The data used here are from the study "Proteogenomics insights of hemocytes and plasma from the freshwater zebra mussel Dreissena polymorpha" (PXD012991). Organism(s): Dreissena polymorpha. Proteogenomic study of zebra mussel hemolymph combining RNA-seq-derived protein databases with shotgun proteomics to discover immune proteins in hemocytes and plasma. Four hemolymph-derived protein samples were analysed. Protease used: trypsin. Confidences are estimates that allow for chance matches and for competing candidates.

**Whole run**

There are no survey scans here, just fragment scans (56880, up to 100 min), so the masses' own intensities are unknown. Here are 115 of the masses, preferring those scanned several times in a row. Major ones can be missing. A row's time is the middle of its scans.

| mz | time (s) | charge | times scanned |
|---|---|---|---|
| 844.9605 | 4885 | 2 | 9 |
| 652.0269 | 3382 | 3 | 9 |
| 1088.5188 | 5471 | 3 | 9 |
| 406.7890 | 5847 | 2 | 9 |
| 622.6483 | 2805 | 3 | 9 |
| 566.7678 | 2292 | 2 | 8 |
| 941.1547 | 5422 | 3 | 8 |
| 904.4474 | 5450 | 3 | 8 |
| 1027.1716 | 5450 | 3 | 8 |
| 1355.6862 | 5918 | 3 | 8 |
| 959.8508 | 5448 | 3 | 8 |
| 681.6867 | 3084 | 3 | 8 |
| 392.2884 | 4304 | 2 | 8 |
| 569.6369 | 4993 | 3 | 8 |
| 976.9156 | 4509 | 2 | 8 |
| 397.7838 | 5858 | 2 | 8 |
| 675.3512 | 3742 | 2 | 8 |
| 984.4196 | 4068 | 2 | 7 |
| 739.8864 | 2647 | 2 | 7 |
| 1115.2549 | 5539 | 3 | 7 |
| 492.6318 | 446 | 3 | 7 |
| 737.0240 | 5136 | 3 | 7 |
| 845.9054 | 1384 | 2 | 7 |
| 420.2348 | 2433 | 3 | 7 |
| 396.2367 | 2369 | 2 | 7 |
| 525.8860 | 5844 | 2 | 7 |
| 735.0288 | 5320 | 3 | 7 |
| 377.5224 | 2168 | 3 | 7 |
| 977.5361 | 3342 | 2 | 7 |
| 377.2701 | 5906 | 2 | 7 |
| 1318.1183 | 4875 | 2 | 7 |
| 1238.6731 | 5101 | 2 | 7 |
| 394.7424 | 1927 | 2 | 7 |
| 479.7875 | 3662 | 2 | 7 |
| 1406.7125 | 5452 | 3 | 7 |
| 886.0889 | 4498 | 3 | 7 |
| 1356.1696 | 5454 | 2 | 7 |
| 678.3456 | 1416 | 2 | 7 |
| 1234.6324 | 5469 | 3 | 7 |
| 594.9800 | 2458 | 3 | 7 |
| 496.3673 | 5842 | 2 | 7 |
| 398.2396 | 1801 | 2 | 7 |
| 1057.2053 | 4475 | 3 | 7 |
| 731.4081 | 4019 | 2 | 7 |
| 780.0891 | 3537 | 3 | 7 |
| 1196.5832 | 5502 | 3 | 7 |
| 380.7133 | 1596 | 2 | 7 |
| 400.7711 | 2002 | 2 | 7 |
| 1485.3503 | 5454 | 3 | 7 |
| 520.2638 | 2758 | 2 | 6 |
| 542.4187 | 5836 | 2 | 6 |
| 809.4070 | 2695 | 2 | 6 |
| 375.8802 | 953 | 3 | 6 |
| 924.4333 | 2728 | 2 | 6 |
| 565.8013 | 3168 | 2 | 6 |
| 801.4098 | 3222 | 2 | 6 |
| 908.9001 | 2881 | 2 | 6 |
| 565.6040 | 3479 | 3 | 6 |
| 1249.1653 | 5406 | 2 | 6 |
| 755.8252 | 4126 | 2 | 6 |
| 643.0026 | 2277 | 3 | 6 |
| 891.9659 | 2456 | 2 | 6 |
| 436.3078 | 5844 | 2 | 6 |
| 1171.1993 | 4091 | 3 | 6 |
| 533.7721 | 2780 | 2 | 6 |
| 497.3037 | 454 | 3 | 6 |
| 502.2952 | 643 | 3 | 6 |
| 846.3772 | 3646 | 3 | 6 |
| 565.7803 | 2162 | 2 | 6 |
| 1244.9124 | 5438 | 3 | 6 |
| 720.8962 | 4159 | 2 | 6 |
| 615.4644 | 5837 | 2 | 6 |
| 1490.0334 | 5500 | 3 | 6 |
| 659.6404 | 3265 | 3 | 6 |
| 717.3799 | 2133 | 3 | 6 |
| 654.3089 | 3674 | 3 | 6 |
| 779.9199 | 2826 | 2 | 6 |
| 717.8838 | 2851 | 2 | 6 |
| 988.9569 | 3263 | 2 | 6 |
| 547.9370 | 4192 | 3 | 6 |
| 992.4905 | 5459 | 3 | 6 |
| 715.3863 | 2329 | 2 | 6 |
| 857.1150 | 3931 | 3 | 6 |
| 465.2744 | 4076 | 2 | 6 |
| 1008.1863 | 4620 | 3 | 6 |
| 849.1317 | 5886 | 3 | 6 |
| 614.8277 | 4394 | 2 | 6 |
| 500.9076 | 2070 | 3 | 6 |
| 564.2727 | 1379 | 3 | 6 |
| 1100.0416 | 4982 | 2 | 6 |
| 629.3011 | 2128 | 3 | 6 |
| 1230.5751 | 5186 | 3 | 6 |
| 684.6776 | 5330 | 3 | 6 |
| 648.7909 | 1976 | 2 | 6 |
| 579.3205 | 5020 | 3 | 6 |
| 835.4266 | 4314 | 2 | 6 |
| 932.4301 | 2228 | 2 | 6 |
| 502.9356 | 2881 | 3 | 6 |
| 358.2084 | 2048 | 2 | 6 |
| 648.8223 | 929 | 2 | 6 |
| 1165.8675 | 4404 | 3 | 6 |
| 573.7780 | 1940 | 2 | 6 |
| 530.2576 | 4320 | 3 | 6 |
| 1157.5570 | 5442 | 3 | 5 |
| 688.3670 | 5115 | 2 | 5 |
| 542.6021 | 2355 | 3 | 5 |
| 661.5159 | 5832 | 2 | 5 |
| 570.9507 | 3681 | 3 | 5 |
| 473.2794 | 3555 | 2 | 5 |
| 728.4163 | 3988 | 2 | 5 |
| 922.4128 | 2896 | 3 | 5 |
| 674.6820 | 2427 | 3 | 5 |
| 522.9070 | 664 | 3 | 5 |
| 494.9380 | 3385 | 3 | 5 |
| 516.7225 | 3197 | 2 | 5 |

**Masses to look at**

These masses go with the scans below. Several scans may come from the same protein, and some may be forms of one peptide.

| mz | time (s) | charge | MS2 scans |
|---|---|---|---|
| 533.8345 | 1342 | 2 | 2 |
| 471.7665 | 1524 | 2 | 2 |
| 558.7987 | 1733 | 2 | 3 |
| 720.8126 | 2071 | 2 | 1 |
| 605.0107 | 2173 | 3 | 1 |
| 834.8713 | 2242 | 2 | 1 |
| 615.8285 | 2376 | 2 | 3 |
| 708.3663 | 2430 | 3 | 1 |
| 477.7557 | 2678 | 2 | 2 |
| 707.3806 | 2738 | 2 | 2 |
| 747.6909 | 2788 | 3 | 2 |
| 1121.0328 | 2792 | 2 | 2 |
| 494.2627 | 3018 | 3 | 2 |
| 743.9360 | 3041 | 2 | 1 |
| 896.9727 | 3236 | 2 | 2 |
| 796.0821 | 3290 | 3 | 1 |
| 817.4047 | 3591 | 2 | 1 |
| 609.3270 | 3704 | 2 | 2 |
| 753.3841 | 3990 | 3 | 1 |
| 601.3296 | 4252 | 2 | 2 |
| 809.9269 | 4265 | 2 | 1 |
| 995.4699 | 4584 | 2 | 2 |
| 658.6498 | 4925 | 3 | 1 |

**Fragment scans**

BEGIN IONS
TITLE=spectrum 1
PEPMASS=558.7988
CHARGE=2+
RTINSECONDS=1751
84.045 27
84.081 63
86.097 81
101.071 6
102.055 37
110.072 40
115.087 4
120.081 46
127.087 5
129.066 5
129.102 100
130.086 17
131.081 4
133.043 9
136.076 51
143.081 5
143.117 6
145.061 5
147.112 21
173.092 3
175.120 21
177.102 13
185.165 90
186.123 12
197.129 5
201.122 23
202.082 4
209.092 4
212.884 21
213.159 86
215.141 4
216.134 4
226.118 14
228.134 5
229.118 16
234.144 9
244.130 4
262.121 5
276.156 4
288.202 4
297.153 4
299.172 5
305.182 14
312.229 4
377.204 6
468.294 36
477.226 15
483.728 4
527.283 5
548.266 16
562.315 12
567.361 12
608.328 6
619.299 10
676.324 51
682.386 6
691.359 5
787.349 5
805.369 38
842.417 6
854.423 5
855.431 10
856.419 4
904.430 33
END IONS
Candidate: VLVEGAAGDASK
Probability: 99%
Alternatives: none
Source protein: Uncharacterized protein (DPMN_118122, A0A9D4JN80)
Peak labels:
y1-H2O: 129.10
a2: 185.17
b2: 213.16
imm. L/I: 86.10
imm. K-NH3: 84.08
y8: 676.32
y9: 805.37
imm. E: 102.06
y10: 904.43
imm. E-H2O: 84.05
int(VE-CO): 201.12
y1: 147.11
y1-NH3: 130.09
int(VE): 229.12
y6: 548.27
y5: 477.23
y3: 305.18
y7: 619.30
y2: 234.14
int(GA-CO): 101.07
y9-H2O: 787.35
int(AA): 143.08
int(GA): 129.07
b3: 312.23
int(AA-CO): 115.09
y2-H2O: 216.13
Apparently also in the isolation window: DKAAVGFEYEGKTEK, 3+, precursor 557.95. Ions: b2 244.13, y2 276.16, y3 377.20, y5 562.32, y6 691.36, y7 854.42

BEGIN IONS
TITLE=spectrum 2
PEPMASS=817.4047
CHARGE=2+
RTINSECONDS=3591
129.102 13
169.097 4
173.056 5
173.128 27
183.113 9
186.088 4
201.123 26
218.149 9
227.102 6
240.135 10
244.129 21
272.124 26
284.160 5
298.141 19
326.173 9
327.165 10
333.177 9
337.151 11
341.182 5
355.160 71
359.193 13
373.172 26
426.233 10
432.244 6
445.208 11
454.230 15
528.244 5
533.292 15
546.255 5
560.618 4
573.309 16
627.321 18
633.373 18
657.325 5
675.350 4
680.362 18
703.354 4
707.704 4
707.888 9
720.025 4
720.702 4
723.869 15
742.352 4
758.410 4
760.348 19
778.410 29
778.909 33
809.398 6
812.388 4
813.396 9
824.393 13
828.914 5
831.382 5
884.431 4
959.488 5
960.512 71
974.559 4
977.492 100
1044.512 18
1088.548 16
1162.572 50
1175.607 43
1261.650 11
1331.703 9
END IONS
Candidate: DGVTVGQPAEFTVDAK
Probability: 99%
Alternatives: none
Source protein: Uncharacterized protein (DPMN_118122, A0A9D4JN80)
Peak labels:
y9: 977.49
b4-H2O: 355.16
y11: 1162.57
y2-NH3: 201.12
b4: 373.17
b3: 272.12
a3: 244.13
int(PAE): 298.14
y6: 680.36
y5: 533.29
b5-H2O: 454.23
y1-H2O: 129.10
int(PAEF): 445.21
y12: 1261.65
y2: 218.15
y3: 333.18
y4: 432.24
y7: 809.40
b2: 173.06
y9-H2O: 959.49
int(PAEFT): 546.26
b7: 657.33
int(GQ): 186.09
int(PA): 169.10

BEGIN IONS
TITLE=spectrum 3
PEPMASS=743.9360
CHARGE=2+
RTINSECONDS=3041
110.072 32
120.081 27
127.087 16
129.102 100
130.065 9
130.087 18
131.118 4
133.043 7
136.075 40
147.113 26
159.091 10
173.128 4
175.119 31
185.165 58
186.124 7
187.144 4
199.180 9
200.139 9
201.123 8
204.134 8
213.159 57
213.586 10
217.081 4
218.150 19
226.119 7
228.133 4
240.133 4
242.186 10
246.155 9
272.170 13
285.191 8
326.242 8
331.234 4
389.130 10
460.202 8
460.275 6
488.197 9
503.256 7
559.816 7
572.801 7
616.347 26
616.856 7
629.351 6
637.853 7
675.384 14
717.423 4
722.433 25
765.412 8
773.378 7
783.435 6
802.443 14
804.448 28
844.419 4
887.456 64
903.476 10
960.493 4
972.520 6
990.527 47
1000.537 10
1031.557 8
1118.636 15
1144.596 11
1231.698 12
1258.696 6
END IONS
Candidate: VIIK(carb)WSEKEIAK
Probability: 65%
Alternatives: (carb)-VIIKWSEKEIAK (confidence 15%); something unlisted (confidence 20%)
Source protein: Uncharacterized protein (DPMN_118122, A0A9D4JN80), if the peptide is right
Peak labels, taking the likeliest candidate:
y1-H2O: 129.10
a2: 185.17
b2: 213.16
y8: 990.53
y7: 804.45
y1: 147.11
y2: 218.15
y1-NH3: 130.09
y9-NH3: 1144.60
imm. W: 159.09
y2-H2O: 200.14
y2-NH3: 201.12
b3: 326.24
y9-NH3++: 572.80
y10++: 637.85
y10-NH3++: 629.35
y4: 460.28
y8-H2O: 972.52
y6: 717.42
y3: 331.23

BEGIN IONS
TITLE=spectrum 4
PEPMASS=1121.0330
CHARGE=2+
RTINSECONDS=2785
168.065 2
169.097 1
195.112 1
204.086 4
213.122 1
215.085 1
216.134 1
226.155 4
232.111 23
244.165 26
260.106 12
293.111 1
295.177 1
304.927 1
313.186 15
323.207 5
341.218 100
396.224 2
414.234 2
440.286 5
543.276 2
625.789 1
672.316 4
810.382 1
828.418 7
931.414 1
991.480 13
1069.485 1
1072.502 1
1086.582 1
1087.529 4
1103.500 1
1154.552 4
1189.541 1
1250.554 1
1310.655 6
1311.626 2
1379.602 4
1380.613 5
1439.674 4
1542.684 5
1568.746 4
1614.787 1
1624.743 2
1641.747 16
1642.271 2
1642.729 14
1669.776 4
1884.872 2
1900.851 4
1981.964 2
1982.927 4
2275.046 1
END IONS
Candidate: C(cam)VPSKTEEGVYEC(cam)VYVPPK
Probability: 99%
Alternatives: none
Source protein: Uncharacterized protein (DPMN_118122, A0A9D4JN80)
Peak labels:
y3: 341.22
y2: 244.17
a2: 232.11
int(PSK): 313.19
y8: 991.48
b2: 260.11
y11: 1310.66
b12 M+1: 1380.61
y3-H2O: 323.21
y4: 440.29
b12: 1379.60
y2-H2O: 226.16
y12: 1439.67
y9: 1154.55
b10: 1087.53
b16: 1900.85
y14: 1669.78
y13: 1568.75
int(PSKTEE): 672.32
int(PSKT): 414.23
y16: 1884.87
int(PSKTE): 543.28
y17: 1981.96
b8: 931.41
b11++: 625.79
int(SK): 216.13
b10-H2O: 1069.49
b11: 1250.55
int(PP): 195.11
int(YE): 293.11
int(PSK-H2O): 295.18

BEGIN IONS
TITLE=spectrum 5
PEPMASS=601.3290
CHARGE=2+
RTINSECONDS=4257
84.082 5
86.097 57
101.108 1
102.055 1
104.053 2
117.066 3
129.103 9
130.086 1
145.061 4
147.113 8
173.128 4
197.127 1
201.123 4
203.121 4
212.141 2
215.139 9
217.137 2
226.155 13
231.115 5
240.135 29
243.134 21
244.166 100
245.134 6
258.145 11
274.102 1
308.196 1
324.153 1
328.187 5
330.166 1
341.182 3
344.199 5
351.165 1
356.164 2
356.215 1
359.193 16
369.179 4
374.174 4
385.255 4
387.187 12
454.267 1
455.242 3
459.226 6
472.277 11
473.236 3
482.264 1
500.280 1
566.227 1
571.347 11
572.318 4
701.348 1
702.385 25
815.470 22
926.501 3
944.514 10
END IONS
Candidate: GSLEIMVLDPK
Probability: 99%
Alternatives: none
Source protein: Uncharacterized protein (DPMN_118122, A0A9D4JN80)
Peak labels:
y2: 244.17
imm. L/I: 86.10
b3-H2O: 240.14
y6: 702.39
y7: 815.47
int(LE): 243.13
y3: 359.19
y2-H2O: 226.16
b4: 387.19
y5: 571.35
b3: 258.15
y4: 472.28
y8: 944.51
y1-H2O: 129.10
int(LE-CO): 215.14
y1: 147.11
int(IM): 245.13
int(MVLD): 459.23
int(MV): 231.12
int(IMV): 344.20
int(VLD): 328.19
imm. K-NH3: 84.08
b4-H2O: 369.18
int(SL): 201.12
int(EIM): 374.17
int(SL-CO): 173.13
int(MV-CO): 203.12
b2: 145.06
y8-H2O: 926.50
y3-H2O: 341.18
a2: 117.07
int(EIM-H2O): 356.16
int(IM-CO): 217.14
imm. M: 104.05
b5-H2O: 482.26
int(SLE): 330.17
imm. K: 101.11
y1-NH3: 130.09
y4-H2O: 454.27
imm. E: 102.06

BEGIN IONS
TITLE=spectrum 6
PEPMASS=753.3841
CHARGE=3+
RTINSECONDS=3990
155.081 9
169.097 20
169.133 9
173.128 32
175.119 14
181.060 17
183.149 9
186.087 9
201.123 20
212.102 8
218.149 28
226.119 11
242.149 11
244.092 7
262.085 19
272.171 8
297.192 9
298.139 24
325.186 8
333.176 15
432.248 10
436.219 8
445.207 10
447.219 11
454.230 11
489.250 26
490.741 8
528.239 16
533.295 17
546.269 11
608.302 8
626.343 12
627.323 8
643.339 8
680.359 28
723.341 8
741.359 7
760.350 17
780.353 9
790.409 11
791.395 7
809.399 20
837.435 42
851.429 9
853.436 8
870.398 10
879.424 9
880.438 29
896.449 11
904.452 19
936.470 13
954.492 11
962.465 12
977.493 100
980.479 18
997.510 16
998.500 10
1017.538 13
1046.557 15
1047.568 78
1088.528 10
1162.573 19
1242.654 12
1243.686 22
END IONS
Compared with scan 2, the neutral mass is about 624.34 Da heavier. Recurring here: scan 2's y2, y3, y4, y5, y6, y7, y9 and y11. Moved by the same mass: scan 2's b3 to 896.45 (b9 here).
Candidate: GPGLEK(carb)DGVTVGQPAEFTVDAK
Probability: 90%
Alternatives: none
Source protein: Uncharacterized protein (DPMN_118122, A0A9D4JN80)
Peak labels:
y9: 977.49
y8: 880.44
y6: 680.36
y2: 218.15
y9++: 489.25
int(PAE): 298.14
int(PA): 169.10
y7: 809.40
y2-NH3: 201.12
y11: 1162.57
y5: 533.30
y3: 333.18
int(QP): 226.12
b5: 454.23
b9: 896.45
y10-NH3: 1088.53
int(PAEF): 445.21
y4: 432.25
b2: 155.08
int(GQ): 186.09
b9-NH3: 879.42
a4: 297.19
b8-NH3: 780.35
b3: 212.10
b4: 325.19
b6-NH3: 608.30
b5-H2O: 436.22
b10-NH3++: 490.74
y7-H2O: 791.40

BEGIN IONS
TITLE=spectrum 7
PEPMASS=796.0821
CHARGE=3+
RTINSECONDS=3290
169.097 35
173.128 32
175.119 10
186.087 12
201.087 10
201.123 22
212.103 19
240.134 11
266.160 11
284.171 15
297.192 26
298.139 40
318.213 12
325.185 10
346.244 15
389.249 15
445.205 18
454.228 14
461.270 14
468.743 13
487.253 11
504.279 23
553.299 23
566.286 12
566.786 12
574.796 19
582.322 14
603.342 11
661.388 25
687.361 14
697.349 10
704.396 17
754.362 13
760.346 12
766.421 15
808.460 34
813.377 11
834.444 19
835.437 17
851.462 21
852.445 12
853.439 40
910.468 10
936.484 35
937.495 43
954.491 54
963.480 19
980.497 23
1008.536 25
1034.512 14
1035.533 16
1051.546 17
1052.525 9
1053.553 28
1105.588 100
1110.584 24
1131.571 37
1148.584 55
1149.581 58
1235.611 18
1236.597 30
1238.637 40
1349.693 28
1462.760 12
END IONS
Relative to scan 6, this peptide measures about 128.09 Da heavier. Recurring here: scan 6's b3, b4 and b5.
Candidate: GPGLEKDGVTVGQPAEFTVDAK(carb)K
Probability: 90%
Alternatives: none
Source protein: Uncharacterized protein (DPMN_118122, A0A9D4JN80)
Peak labels:
y10 M+1: 1149.58
y10: 1148.58
b10: 954.49
b13: 1238.64
int(PAE): 298.14
b9: 853.44
y10-NH3: 1131.57
int(PA): 169.10
b10-H2O: 936.48
int(VT-CO): 173.13
b11: 1053.55
a4: 297.19
b12: 1110.58
y4: 504.28
y8: 980.50
int(VT): 201.12
y7: 851.46
y10++: 574.80
y8-NH3: 963.48
y7-NH3: 834.44
b3: 212.10
int(PAEF): 445.21
y9: 1051.55
y6: 704.40
b9-H2O: 835.44
b11-H2O: 1035.53
y3: 389.25
y6-NH3: 687.36
y9-NH3: 1034.51
b5: 454.23
b6: 582.32
b10-H2O++: 468.74
b8: 754.36
y10-NH3++ M+1: 566.79
int(GQ): 186.09
y2: 318.21
y10-NH3++: 566.29
y5: 603.34
y4-NH3: 487.25
b4: 325.19
int(AE): 201.09
b7: 697.35

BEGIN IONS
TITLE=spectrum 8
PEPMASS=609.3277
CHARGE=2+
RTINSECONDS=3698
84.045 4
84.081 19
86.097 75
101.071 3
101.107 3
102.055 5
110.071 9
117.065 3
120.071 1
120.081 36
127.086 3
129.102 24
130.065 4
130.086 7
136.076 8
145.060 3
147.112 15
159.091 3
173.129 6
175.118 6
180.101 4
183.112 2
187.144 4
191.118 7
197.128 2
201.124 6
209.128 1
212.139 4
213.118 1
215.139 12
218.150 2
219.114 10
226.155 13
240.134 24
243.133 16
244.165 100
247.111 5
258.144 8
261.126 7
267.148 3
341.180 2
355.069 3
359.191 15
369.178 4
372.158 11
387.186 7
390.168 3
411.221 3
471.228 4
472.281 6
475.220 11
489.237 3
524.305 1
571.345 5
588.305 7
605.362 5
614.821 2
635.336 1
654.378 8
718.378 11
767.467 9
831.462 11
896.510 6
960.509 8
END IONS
Compared with scan 5, this peptide measures about 16.00 Da heavier. Recurring here: scan 5's b2, b3, b4, y1, y2, y3, y4 and y5. Shifted by that mass: scan 5's y6 to 718.38, y7 to 831.46, y8 to 960.51.
Candidate: GSLEIM(ox)VLDPK
Probability: 99%
Alternatives: none
Source protein: Uncharacterized protein (DPMN_118122, A0A9D4JN80)
Peak labels:
y2: 244.17
imm. L/I: 86.10
y1-H2O: 129.10
b3-H2O: 240.13
imm. K-NH3: 84.08
int(LE): 243.13
y1: 147.11
y3: 359.19
y2-H2O: 226.16
int(LE-CO): 215.14
int(EIM(ox)-H2O): 372.16
y7: 831.46
int(M(ox)VLD): 475.22
y6: 718.38
int(M(ox)V-CO): 219.11
y7-CH4SO: 767.47
y6-CH4SO: 654.38
b3: 258.14
y8: 960.51
b4: 387.19
int(IM(ox)): 261.13
y1-NH3: 130.09
int(SL): 201.12
y8-CH4SO: 896.51
int(SL-CO): 173.13
y4: 472.28
int(M(ox)V): 247.11
y5: 571.35
imm. E: 102.06
b4-H2O: 369.18
imm. E-H2O: 84.05
b2: 145.06
imm. K: 101.11
int(EIM(ox)): 390.17
int(EIM(ox)V): 489.24
a2: 117.07
y3-H2O: 341.18
int(SL-H2O): 183.11

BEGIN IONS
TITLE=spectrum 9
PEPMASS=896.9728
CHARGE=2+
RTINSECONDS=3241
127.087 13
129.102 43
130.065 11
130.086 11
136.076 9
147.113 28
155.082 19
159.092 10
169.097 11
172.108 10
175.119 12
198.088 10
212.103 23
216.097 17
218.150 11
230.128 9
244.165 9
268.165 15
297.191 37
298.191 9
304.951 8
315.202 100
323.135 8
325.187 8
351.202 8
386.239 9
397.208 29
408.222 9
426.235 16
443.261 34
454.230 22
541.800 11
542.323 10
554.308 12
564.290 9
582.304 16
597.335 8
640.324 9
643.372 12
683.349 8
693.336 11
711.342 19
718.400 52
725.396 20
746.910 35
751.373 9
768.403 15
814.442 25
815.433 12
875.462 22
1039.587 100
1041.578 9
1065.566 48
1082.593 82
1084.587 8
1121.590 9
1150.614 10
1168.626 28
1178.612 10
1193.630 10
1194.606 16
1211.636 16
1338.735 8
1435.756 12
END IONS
Candidate: AWGPGLEPK(carb)GNTVGAPAK
Probability: 90%
Alternatives: none
Source protein: Uncharacterized protein (DPMN_118122, A0A9D4JN80)
Peak labels:
y3: 315.20
y11: 1082.59
y11-NH3: 1065.57
y1-H2O: 129.10
y3-H2O: 297.19
y5: 443.26
int(PGLE): 397.21
y1: 147.11
y9: 814.44
int(GPG): 212.10
b7: 711.34
int(GP): 155.08
int(NT): 216.10
y5-NH3: 426.24
y12: 1211.64
y12-NH3: 1194.61
b6: 582.30
int(PGL): 268.17
int(GP-CO): 127.09
y7: 643.37
a6: 554.31
int(AP): 169.10
y1-NH3: 130.09
y2: 218.15
b7-H2O: 693.34
y11++: 541.80
y12-H2O: 1193.63
int(NT-H2O): 198.09
imm. W: 159.09
y6: 542.32
b6-H2O: 564.29
y4: 386.24
a2: 230.13
int(GPGL): 325.19
a7: 683.35

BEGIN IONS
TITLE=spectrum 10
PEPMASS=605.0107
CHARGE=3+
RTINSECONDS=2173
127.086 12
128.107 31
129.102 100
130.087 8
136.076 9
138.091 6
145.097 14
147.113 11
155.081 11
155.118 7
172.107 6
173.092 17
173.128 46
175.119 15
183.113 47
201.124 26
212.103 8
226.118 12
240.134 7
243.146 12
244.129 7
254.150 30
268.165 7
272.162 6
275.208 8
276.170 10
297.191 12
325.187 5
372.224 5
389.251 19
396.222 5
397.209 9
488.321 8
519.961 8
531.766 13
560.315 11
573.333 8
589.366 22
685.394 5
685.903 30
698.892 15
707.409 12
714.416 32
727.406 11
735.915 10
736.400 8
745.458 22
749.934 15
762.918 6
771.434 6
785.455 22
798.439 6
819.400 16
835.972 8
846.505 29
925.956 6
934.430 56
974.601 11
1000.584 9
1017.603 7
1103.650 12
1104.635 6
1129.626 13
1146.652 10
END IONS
Candidate: VTAAGPGLEK(carb)TGVTVNKK
Probability: 75%
Alternatives: (carb)-VTAAGPGLEKTGVTVNKK (confidence 15%); something unlisted (confidence 10%)
Source protein: Uncharacterized protein (DPMN_118122, A0A9D4JN80)
Peak labels, taking the likeliest candidate:
y1-H2O: 129.10
b2-H2O: 183.11
a2: 173.13
b3-H2O: 254.15
y8: 846.51
b2: 201.12
y7: 745.46
y5: 589.37
y3: 389.25
int(TA): 173.09
y13-NH3++: 698.89
int(TA-CO): 145.10
y10-NH3: 1129.63
int(GP-CO): 127.09
int(AGP): 226.12
y13++: 707.41
int(NK): 243.15
y14-NH3++: 727.41
int(GP): 155.08
y1: 147.11
y14++: 735.92
y10: 1146.65
int(PGLE): 397.21
y9-NH3: 1000.58
int(GPG): 212.10
y2: 275.21
y4: 488.32
y1-NH3: 130.09
int(TAA): 244.13
y9: 1017.60
int(PGL): 268.17
y15++: 771.43
y15-NH3++: 762.92
y16-NH3++: 798.44
b3: 272.16
b4-H2O: 325.19
y3-NH3: 372.22

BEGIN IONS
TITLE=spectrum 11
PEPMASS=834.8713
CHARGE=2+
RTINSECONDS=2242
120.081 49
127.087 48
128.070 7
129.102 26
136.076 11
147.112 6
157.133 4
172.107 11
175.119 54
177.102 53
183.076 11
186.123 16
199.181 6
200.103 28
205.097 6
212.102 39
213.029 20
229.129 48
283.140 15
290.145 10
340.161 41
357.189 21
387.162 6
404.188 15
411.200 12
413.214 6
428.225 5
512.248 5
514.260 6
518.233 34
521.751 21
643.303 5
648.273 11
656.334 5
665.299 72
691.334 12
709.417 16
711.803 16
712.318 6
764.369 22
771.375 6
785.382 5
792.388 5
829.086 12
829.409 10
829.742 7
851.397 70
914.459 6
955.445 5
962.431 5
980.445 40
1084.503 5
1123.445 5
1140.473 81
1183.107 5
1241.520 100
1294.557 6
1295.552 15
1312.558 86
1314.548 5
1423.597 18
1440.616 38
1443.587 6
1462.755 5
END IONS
Candidate: (carb)-GKQATC(cam)ESVFNNDR
Probability: 45%
Alternatives: GK(carb)QATC(cam)ESVFNNDR (confidence 45%)
Source protein: Uncharacterized protein (DPMN_118122, A0A9D4JN80)
Peak labels, taking the likeliest candidate:
y10: 1241.52
y11: 1312.56
y9: 1140.47
y5: 665.30
y7: 851.40
y1: 175.12
imm. F: 120.08
b2: 229.13
b3-NH3: 340.16
y8: 980.45
b2-NH3: 212.10
y12: 1440.62
y4: 518.23
int(QA): 200.10
y6: 764.37
b3: 357.19
y12-NH3: 1423.60
y12-H2O++: 711.80
y3: 404.19
b4-NH3: 411.20
y5-NH3: 648.27
int(QA-CO): 172.11
y2: 290.15
y11-H2O: 1294.56
y3-NH3: 387.16
b4: 428.23
b5-NH3: 512.25
y8-H2O: 962.43
y9-NH3: 1123.45

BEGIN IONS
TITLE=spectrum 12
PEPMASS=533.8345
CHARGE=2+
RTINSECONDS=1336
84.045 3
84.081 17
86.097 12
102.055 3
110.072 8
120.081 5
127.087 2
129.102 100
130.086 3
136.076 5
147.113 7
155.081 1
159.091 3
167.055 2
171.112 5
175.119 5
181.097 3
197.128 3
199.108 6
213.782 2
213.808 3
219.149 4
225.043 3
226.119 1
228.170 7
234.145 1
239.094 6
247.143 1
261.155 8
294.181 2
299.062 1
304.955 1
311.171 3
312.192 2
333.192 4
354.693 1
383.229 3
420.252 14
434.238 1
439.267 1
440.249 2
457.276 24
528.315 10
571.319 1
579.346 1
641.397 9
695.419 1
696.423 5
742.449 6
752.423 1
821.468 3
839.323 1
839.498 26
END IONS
Candidate: VKPTIAPVNK
Probability: 99%
Alternatives: none
Source protein: Uncharacterized protein (DPMN_118122, A0A9D4JN80)
Peak labels:
y1-H2O: 129.10
y8: 839.50
y4: 457.28
imm. K-NH3: 84.08
y8++: 420.25
imm. L/I: 86.10
y5: 528.32
y6: 641.40
y2: 261.16
y1: 147.11
b2: 228.17
y7: 742.45
int(PTIA): 383.23
y1-NH3: 130.09
int(PVN): 311.17
y4-NH3: 440.25
int(PTI-H2O): 294.18
int(PTI): 312.19
y4-H2O: 439.27
int(PTIAPV): 579.35

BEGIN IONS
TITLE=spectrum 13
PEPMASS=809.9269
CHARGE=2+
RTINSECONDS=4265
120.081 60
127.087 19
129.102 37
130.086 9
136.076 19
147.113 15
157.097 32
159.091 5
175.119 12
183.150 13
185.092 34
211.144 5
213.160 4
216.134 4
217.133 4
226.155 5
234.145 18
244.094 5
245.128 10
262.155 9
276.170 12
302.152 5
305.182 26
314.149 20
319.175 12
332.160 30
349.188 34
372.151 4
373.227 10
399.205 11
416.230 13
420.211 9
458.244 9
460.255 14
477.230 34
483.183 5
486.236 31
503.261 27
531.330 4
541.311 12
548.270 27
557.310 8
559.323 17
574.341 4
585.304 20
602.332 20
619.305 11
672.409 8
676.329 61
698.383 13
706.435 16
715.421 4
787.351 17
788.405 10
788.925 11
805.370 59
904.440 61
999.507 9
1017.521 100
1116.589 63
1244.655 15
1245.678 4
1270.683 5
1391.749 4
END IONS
Against scan 1, this peptide measures about 502.26 Da heavier. The peaks in common include scan 1's y2, y3, y5, y6, y7, y8, y9 and y10. Shifted by that mass: that scan's b2 to 715.42 (b6 here).
Candidate: SPFK(carb)VLVEGAAGDASK
Probability: 90%
Alternatives: none
Source protein: Uncharacterized protein (DPMN_118122, A0A9D4JN80)
Peak labels:
y11: 1017.52
y12: 1116.59
y10: 904.44
y8: 676.33
imm. F: 120.08
y9: 805.37
y1-H2O: 129.10
y5: 477.23
b2: 185.09
a2: 157.10
b4-NH3: 486.24
b3: 332.16
b4: 503.26
y6: 548.27
y3: 305.18
b5-NH3: 585.30
b5: 602.33
b3-H2O: 314.15
y2: 234.15
y9-H2O: 787.35
y1: 147.11
b6-NH3: 698.38
int(PFK(carb)): 416.23
int(FK(carb)): 319.18
y7: 619.31
int(PF): 245.13
y11-H2O: 999.51
y1-NH3: 130.09
y4: 420.21
int(AGD): 244.09
y2-H2O: 216.13
int(PF-CO): 217.13
int(VL): 213.16
b6: 715.42
int(FK(carb)VL): 531.33

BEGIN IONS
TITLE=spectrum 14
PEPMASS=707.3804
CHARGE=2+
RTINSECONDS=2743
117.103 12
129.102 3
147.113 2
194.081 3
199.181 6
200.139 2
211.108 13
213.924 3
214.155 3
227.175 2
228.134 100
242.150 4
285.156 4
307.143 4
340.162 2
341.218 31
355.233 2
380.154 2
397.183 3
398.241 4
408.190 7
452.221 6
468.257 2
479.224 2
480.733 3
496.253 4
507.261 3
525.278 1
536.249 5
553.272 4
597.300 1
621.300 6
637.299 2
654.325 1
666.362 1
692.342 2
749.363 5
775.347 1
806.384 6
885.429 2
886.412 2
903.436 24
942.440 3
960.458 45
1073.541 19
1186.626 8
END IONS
Candidate: VQIIGPGGANVTC(cam)K
Probability: 99%
Alternatives: none
Source protein: Uncharacterized protein (DPMN_118122, A0A9D4JN80)
Peak labels:
b2: 228.13
y10: 960.46
b3: 341.22
y9: 903.44
y11: 1073.54
b2-NH3: 211.11
y12: 1186.63
y3: 408.19
y5: 621.30
y8: 806.38
int(II-CO): 199.18
y9++: 452.22
y7: 749.36
y2: 307.14
int(ANV): 285.16
int(QI): 242.15
int(PGGANV): 496.25
y4: 507.26
int(QI-CO): 214.16
y10-H2O: 942.44
y10++: 480.73
y1-H2O: 129.10
int(PGGAN): 397.18
y6: 692.34
a2: 200.14
y9-H2O: 885.43
y1: 147.11
y9-NH3: 886.41
int(II): 227.18
int(QII): 355.23

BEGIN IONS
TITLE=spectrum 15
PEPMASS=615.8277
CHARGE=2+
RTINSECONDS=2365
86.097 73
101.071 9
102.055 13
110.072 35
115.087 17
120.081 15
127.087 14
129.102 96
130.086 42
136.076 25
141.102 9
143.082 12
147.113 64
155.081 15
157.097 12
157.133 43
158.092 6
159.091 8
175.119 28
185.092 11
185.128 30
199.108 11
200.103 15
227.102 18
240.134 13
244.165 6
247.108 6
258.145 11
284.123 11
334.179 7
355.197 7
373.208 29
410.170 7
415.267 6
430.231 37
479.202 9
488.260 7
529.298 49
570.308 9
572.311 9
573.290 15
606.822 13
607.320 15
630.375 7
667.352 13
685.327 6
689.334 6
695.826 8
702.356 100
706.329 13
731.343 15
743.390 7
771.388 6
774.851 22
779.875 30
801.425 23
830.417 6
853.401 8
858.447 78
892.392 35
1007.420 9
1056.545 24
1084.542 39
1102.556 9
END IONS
Candidate: SPFRVDVGPEK
Probability: 99%
Alternatives: none
Source protein: Uncharacterized protein (DPMN_118122, A0A9D4JN80)
Peak labels:
b6: 702.36
y1-H2O: 129.10
b8: 858.45
y1: 147.11
y5: 529.30
y1-NH3: 130.09
b10: 1084.54
y4: 430.23
y3: 373.21
a10: 1056.55
b7: 801.43
int(PE): 227.10
imm. F: 120.08
int(GP): 155.08
p-H2O++ M+1: 607.32
int(GP-CO): 127.09
p-H2O++: 606.82
imm. E: 102.06
a2: 157.10
int(GPE): 284.12
y2-H2O: 258.15
int(PE-CO): 199.11
b2: 185.09
y10++: 572.31
b5-NH3: 570.31
y3-H2O: 355.20
y7: 743.39
b4: 488.26
b6-NH3: 685.33

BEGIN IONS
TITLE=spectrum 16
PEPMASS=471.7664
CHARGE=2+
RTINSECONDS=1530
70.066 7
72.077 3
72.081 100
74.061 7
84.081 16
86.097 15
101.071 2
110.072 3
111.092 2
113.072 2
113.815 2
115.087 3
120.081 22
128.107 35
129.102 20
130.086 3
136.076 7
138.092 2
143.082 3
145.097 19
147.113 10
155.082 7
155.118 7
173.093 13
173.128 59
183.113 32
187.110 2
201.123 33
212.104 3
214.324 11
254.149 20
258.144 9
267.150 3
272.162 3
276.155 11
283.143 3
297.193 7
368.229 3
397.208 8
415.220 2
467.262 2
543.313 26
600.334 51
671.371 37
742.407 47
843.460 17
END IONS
Candidate: VTAAGPGLEK
Probability: 99%
Alternatives: none
Source protein: Uncharacterized protein (DPMN_118122, A0A9D4JN80)
Peak labels:
imm. V: 72.08
a2: 173.13
y6: 600.33
y8: 742.41
y7: 671.37
b2: 201.12
b2-H2O: 183.11
y5: 543.31
y1-H2O: 129.10
b3-H2O: 254.15
int(TA-CO): 145.10
y9: 843.46
imm. K-NH3: 84.08
imm. L/I: 86.10
int(TA): 173.09
y2: 276.16
y1: 147.11
y2-H2O: 258.14
int(PGLE): 397.21
imm. P: 70.07
int(GP): 155.08
imm. T: 74.06
y1-NH3: 130.09
b3: 272.16
int(AA-CO): 115.09
int(AA): 143.08
int(GPG): 212.10

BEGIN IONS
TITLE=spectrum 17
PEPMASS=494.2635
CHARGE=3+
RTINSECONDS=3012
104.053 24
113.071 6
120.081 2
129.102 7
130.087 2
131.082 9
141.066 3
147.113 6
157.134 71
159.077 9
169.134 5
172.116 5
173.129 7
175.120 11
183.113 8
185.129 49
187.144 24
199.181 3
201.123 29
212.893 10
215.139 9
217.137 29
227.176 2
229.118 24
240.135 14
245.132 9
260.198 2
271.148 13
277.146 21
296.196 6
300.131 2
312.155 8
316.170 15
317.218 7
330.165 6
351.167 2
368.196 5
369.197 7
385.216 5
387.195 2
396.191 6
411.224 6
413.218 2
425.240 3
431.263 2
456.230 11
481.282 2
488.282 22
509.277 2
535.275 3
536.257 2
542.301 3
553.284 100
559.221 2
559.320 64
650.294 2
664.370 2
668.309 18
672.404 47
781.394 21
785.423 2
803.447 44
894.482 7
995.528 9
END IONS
Candidate: GTVEVTILDPSGHR
Probability: 99%
Alternatives: none
Source protein: Uncharacterized protein (DPMN_118122, A0A9D4JN80)
Peak labels:
y5: 553.28
y7: 781.39
y5++: 277.15
y6: 668.31
b3-H2O: 240.14
y1: 175.12
y4: 456.23
y9: 995.53
a2: 131.08
b2: 159.08
int(TVE-H2O): 312.16
y8: 894.48
y3: 369.20
int(TVE): 330.17
b2-H2O: 141.07
y5-H2O: 535.28
y5-NH3: 536.26
b4: 387.20
y6-H2O: 650.29

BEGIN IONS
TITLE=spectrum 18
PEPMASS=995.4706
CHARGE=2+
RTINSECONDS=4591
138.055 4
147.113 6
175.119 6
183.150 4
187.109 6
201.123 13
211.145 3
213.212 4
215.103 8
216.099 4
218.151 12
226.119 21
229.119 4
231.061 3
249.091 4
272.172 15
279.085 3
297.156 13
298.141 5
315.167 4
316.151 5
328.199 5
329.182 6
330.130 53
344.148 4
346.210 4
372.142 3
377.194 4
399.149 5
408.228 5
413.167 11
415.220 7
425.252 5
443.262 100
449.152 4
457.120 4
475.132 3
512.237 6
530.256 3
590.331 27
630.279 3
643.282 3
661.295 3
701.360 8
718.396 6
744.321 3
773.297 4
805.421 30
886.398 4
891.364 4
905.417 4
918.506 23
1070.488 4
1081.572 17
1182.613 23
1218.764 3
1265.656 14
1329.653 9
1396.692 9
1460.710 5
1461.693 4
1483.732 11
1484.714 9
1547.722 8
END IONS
Candidate: VDDLSMM(ox)TYLSQFPQAK
Probability: 99%
Alternatives: none
Source protein: Uncharacterized protein (DPMN_118122, A0A9D4JN80)
Peak labels:
y4: 443.26
b3: 330.13
y7: 805.42
y5: 590.33
y10: 1182.61
y8: 918.51
int(PQ): 226.12
y9: 1081.57
y11-CH4SO: 1265.66
int(PQA): 297.16
y2-NH3: 201.12
y2: 218.15
y13-CH4SO: 1483.73
y11: 1329.65
y12-CH4SO: 1396.69
y6-NH3: 701.36
b2: 215.10
y13: 1547.72
y1: 147.11
y6: 718.40
a2: 187.11
b5-H2O: 512.24
y3-NH3: 329.18
y12: 1460.71
y4-H2O: 425.25
int(DLS-H2O): 298.14
int(DLS): 316.15
y3-H2O: 328.20
b8-H2O: 891.36
int(DL): 229.12
int(DDL): 344.15
int(SQ): 216.10
y3: 346.21
int(M(ox)T): 249.09
int(MM(ox)): 279.09
b5: 530.26
b6-H2O: 643.28
b6: 661.30
b7-CH4SO: 744.32
int(DD): 231.06

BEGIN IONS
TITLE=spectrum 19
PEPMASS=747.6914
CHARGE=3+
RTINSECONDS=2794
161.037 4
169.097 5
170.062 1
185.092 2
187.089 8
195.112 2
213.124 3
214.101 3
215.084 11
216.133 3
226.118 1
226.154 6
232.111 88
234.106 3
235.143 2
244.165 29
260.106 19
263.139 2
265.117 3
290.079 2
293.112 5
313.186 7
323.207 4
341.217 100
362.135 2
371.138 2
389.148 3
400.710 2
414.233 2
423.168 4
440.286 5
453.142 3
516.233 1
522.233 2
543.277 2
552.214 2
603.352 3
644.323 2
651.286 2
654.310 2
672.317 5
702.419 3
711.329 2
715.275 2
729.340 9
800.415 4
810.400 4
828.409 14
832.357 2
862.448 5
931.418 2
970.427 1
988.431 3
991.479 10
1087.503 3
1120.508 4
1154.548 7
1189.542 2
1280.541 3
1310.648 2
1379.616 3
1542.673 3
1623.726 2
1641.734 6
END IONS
Same neutral mass as scan 4, in a different charge state and at about the same time. Recurring here: scan 4's b8, b12, y2, y3, y4, y8, y9 and y11.
Candidate: C(cam)VPSKTEEGVYEC(cam)VYVPPK
Probability: 99%
Alternatives: none
Source protein: Uncharacterized protein (DPMN_118122, A0A9D4JN80)
Peak labels:
y3: 341.22
a2: 232.11
y2: 244.17
b2: 260.11
y8: 991.48
int(PSK): 313.19
y9: 1154.55
y2-H2O: 226.15
y7: 862.45
y4: 440.29
int(PSKTEE): 672.32
int(YE): 293.11
y3-H2O: 323.21
int(C(cam)VY): 423.17
b9: 988.43
y5: 603.35
int(YE-CO): 265.12
y6: 702.42
b12: 1379.62
int(YEC(cam)): 453.14
b10: 1087.50
int(SK): 216.13
int(EC(cam)V): 389.15
int(VYEC(cam)): 552.21
int(PSKTE): 543.28
y11: 1310.65
int(VY-CO): 235.14
int(PS): 185.09
int(EC(cam)V-H2O): 371.14
int(PSKT): 414.23
y12-H2O++: 711.33
b8: 931.42
int(PP): 195.11
int(VY): 263.14
int(EC(cam)): 290.08
b9-H2O: 970.43

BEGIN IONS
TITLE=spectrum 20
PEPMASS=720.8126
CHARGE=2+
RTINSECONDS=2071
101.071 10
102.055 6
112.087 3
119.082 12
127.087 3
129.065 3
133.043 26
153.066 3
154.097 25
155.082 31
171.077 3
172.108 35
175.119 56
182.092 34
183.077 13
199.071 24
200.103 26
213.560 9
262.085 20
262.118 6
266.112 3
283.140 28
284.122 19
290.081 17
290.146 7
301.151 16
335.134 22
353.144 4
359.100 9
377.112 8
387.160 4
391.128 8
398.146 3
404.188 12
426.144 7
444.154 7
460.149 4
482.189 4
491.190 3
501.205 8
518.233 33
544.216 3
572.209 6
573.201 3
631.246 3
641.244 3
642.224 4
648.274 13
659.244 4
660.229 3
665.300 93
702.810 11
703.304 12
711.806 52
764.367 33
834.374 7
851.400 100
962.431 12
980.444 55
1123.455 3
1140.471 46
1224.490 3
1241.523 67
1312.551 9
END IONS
Candidate: QATC(cam)ESVFNNDR
Probability: 99%
Alternatives: none
Source protein: Uncharacterized protein (DPMN_118122, A0A9D4JN80)
Peak labels:
y7: 851.40
y5: 665.30
y10: 1241.52
y1: 175.12
y8: 980.44
p-H2O++: 711.81
y9: 1140.47
a2: 172.11
b2-H2O: 182.09
y4: 518.23
y6: 764.37
b3-H2O: 283.14
b2: 200.10
imm. C(cam): 133.04
int(TC(cam)): 262.09
b3-NH3: 284.12
int(C(cam)E): 290.08
b3: 301.15
y5-NH3: 648.27
b2-NH3: 183.08
y3: 404.19
y8-H2O: 962.43
a1: 101.07
y11: 1312.55
int(C(cam)ES-H2O): 359.10
int(TC(cam)E): 391.13
y4-NH3: 501.21
int(C(cam)ES): 377.11
y2: 290.15
b4-NH3: 444.15
y7-NH3: 834.37
b5-H2O: 572.21
imm. E: 102.06
int(FN): 262.12
b6-H2O: 659.24
y3-NH3: 387.16
b6-NH3: 660.23
y9-NH3: 1123.46
int(FNND): 491.19
b5-NH3: 573.20
imm. R-NH3: 112.09
y10-NH3: 1224.49

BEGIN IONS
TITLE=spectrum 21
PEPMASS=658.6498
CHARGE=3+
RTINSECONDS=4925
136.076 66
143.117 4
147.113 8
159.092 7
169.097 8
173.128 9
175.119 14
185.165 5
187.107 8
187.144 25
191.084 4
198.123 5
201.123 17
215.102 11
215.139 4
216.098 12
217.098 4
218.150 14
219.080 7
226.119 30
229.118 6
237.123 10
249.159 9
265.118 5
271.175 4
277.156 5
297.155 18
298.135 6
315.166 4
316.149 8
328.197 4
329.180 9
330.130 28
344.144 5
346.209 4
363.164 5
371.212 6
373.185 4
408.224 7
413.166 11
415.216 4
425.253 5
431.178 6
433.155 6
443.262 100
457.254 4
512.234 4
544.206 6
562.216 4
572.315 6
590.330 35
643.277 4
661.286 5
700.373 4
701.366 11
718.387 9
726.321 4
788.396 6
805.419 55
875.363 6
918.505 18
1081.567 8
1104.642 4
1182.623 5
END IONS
Relative to scan 18, the neutral mass is about 16.00 Da lighter. The peaks in common include scan 18's y3, y4, y5, y6, y7, y8, y9 and y10.
Candidate: VDDLSMMTYLSQFPQAK
Probability: 99%
Alternatives: none
Source protein: Uncharacterized protein (DPMN_118122, A0A9D4JN80)
Peak labels:
y4: 443.26
imm. Y: 136.08
y7: 805.42
y5: 590.33
int(PQ): 226.12
b3: 330.13
int(PQA): 297.16
y8: 918.51
y2-NH3: 201.12
y2: 218.15
int(SQ): 216.10
y6-NH3: 701.37
b2: 215.10
int(TY-CO): 237.12
int(YL-CO): 249.16
y6: 718.39
y3-NH3: 329.18
a2: 187.11
y9: 1081.57
int(DLS): 316.15
y1: 147.11
int(SM): 219.08
int(DDLS): 431.18
int(DL): 229.12
b8-H2O: 875.36
y7-NH3: 788.40
int(TY): 265.12
y10: 1182.62
b6: 661.29
int(DDL): 344.14
y4-H2O: 425.25
int(YL): 277.16
int(PQ-CO): 198.12
int(SQF): 363.16
y3: 346.21
int(SM-CO): 191.08
y3-H2O: 328.20
int(QFP): 373.19
b6-H2O: 643.28
b5-H2O: 512.23

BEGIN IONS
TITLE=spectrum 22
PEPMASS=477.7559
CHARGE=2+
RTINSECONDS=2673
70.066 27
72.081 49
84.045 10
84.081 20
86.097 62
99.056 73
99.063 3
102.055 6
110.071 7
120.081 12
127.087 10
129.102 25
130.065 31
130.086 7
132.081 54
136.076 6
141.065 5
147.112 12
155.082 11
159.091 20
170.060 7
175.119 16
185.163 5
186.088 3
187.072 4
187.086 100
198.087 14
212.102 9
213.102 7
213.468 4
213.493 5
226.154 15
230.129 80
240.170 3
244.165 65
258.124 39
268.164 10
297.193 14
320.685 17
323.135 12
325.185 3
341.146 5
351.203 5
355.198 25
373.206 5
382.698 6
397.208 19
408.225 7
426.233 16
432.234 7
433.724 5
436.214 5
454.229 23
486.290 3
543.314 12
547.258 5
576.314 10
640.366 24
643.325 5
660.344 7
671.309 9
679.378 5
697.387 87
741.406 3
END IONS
Compared with scan 9, this peptide measures about 838.43 Da lighter. Recurring here: that scan's y1. Moved by the same mass: scan 9's y11 to 244.17 (y2 here), y12 to 373.21 (y3 here).
Candidate: AWGPGLEPK
Probability: 99%
Alternatives: none
Source protein: Uncharacterized protein (DPMN_118122, A0A9D4JN80)
Peak labels:
y7: 697.39
a2: 230.13
y2: 244.17
imm. L/I: 86.10
b2: 258.12
imm. P: 70.07
y3-H2O: 355.20
y1-H2O: 129.10
y6: 640.37
imm. W: 159.09
imm. K-NH3: 84.08
int(PGLE): 397.21
y6++: 320.69
y2-H2O: 226.15
y1: 147.11
y5: 543.31
int(GP): 155.08
int(GP-CO): 127.09
imm. E-H2O: 84.05
int(PGL): 268.16
int(GPG): 212.10
y1-NH3: 130.09
imm. E: 102.06
y3: 373.21
y7-H2O: 679.38
y8-NH3++: 433.72
int(GPGL): 325.19
y4: 486.29

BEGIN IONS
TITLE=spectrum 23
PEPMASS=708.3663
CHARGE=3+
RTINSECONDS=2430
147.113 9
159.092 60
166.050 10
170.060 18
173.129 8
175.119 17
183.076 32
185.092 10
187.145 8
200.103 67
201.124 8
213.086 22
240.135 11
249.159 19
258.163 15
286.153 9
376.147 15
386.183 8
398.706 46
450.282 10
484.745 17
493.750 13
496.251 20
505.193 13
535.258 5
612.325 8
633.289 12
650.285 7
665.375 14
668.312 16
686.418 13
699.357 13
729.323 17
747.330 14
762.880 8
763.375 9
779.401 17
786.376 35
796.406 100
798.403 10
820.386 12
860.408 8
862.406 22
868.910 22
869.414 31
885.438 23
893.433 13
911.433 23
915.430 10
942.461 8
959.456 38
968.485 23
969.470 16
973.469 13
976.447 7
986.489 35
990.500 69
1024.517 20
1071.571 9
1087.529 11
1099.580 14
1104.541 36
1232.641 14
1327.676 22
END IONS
Candidate: DAGRGTVEVTILDPSGHRDK
Probability: 90%
Alternatives: none
Source protein: Uncharacterized protein (DPMN_118122, A0A9D4JN80)
Peak labels:
y7: 796.41
y7++: 398.71
b10: 986.49
b8: 786.38
b10-H2O: 968.49
b9: 885.44
y8: 911.43
b13: 1327.68
y9: 1024.52
b10-H2O++: 484.75
b10-NH3: 969.47
b11: 1099.58
b10++: 493.75
y8-H2O: 893.43
y6: 699.36
y1: 147.11
y5: 612.33

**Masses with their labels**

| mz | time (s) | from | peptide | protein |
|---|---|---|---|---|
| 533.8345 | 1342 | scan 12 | VKPTIAPVNK | Uncharacterized protein (A0A9D4JN80) |
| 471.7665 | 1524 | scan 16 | VTAAGPGLEK | Uncharacterized protein (A0A9D4JN80) |
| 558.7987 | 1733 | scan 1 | VLVEGAAGDASK | Uncharacterized protein (A0A9D4JN80) |
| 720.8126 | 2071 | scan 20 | QATC(cam)ESVFNNDR | Uncharacterized protein (A0A9D4JN80) |
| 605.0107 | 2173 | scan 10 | VTAAGPGLEK(carb)TGVTVNKK (site uncertain) | Uncharacterized protein (A0A9D4JN80) |
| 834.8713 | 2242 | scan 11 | (carb)-GKQATC(cam)ESVFNNDR (site uncertain) | Uncharacterized protein (A0A9D4JN80) |
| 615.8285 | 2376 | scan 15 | SPFRVDVGPEK | Uncharacterized protein (A0A9D4JN80) |
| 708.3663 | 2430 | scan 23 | DAGRGTVEVTILDPSGHRDK | Uncharacterized protein (A0A9D4JN80) |
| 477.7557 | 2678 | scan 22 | AWGPGLEPK | Uncharacterized protein (A0A9D4JN80) |
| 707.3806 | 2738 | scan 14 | VQIIGPGGANVTC(cam)K | Uncharacterized protein (A0A9D4JN80) |
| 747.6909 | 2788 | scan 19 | C(cam)VPSKTEEGVYEC(cam)VYVPPK | Uncharacterized protein (A0A9D4JN80) |
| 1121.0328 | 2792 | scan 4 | C(cam)VPSKTEEGVYEC(cam)VYVPPK | Uncharacterized protein (A0A9D4JN80) |
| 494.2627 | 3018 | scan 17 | GTVEVTILDPSGHR | Uncharacterized protein (A0A9D4JN80) |
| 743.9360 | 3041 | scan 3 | VIIK(carb)WSEKEIAK (uncertain) | Uncharacterized protein (A0A9D4JN80), if the peptide is right |
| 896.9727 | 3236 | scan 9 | AWGPGLEPK(carb)GNTVGAPAK | Uncharacterized protein (A0A9D4JN80) |
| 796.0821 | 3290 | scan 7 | GPGLEKDGVTVGQPAEFTVDAK(carb)K | Uncharacterized protein (A0A9D4JN80) |
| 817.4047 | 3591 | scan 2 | DGVTVGQPAEFTVDAK | Uncharacterized protein (A0A9D4JN80) |
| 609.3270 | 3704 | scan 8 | GSLEIM(ox)VLDPK | Uncharacterized protein (A0A9D4JN80) |
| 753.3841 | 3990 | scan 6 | GPGLEK(carb)DGVTVGQPAEFTVDAK | Uncharacterized protein (A0A9D4JN80) |
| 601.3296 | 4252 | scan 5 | GSLEIMVLDPK | Uncharacterized protein (A0A9D4JN80) |
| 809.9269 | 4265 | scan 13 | SPFK(carb)VLVEGAAGDASK | Uncharacterized protein (A0A9D4JN80) |
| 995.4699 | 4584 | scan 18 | VDDLSMM(ox)TYLSQFPQAK | Uncharacterized protein (A0A9D4JN80) |
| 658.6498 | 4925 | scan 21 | VDDLSMMTYLSQFPQAK | Uncharacterized protein (A0A9D4JN80) |

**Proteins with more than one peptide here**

- Scans 1, 2, 4, 5, 6, 7, 8, 9, 10, 11, 12, 13, 14, 15, 16, 17, 18, 19, 20, 21, 22 and 23: 19 peptides of Uncharacterized protein (DPMN_118122, A0A9D4JN80). These scans cover residues 25-41, 59-76, 87-111, 141-174, 183-212, 291-323, 341-351 and 454-476 of its 3838 residues. Scan 3 may belong here too.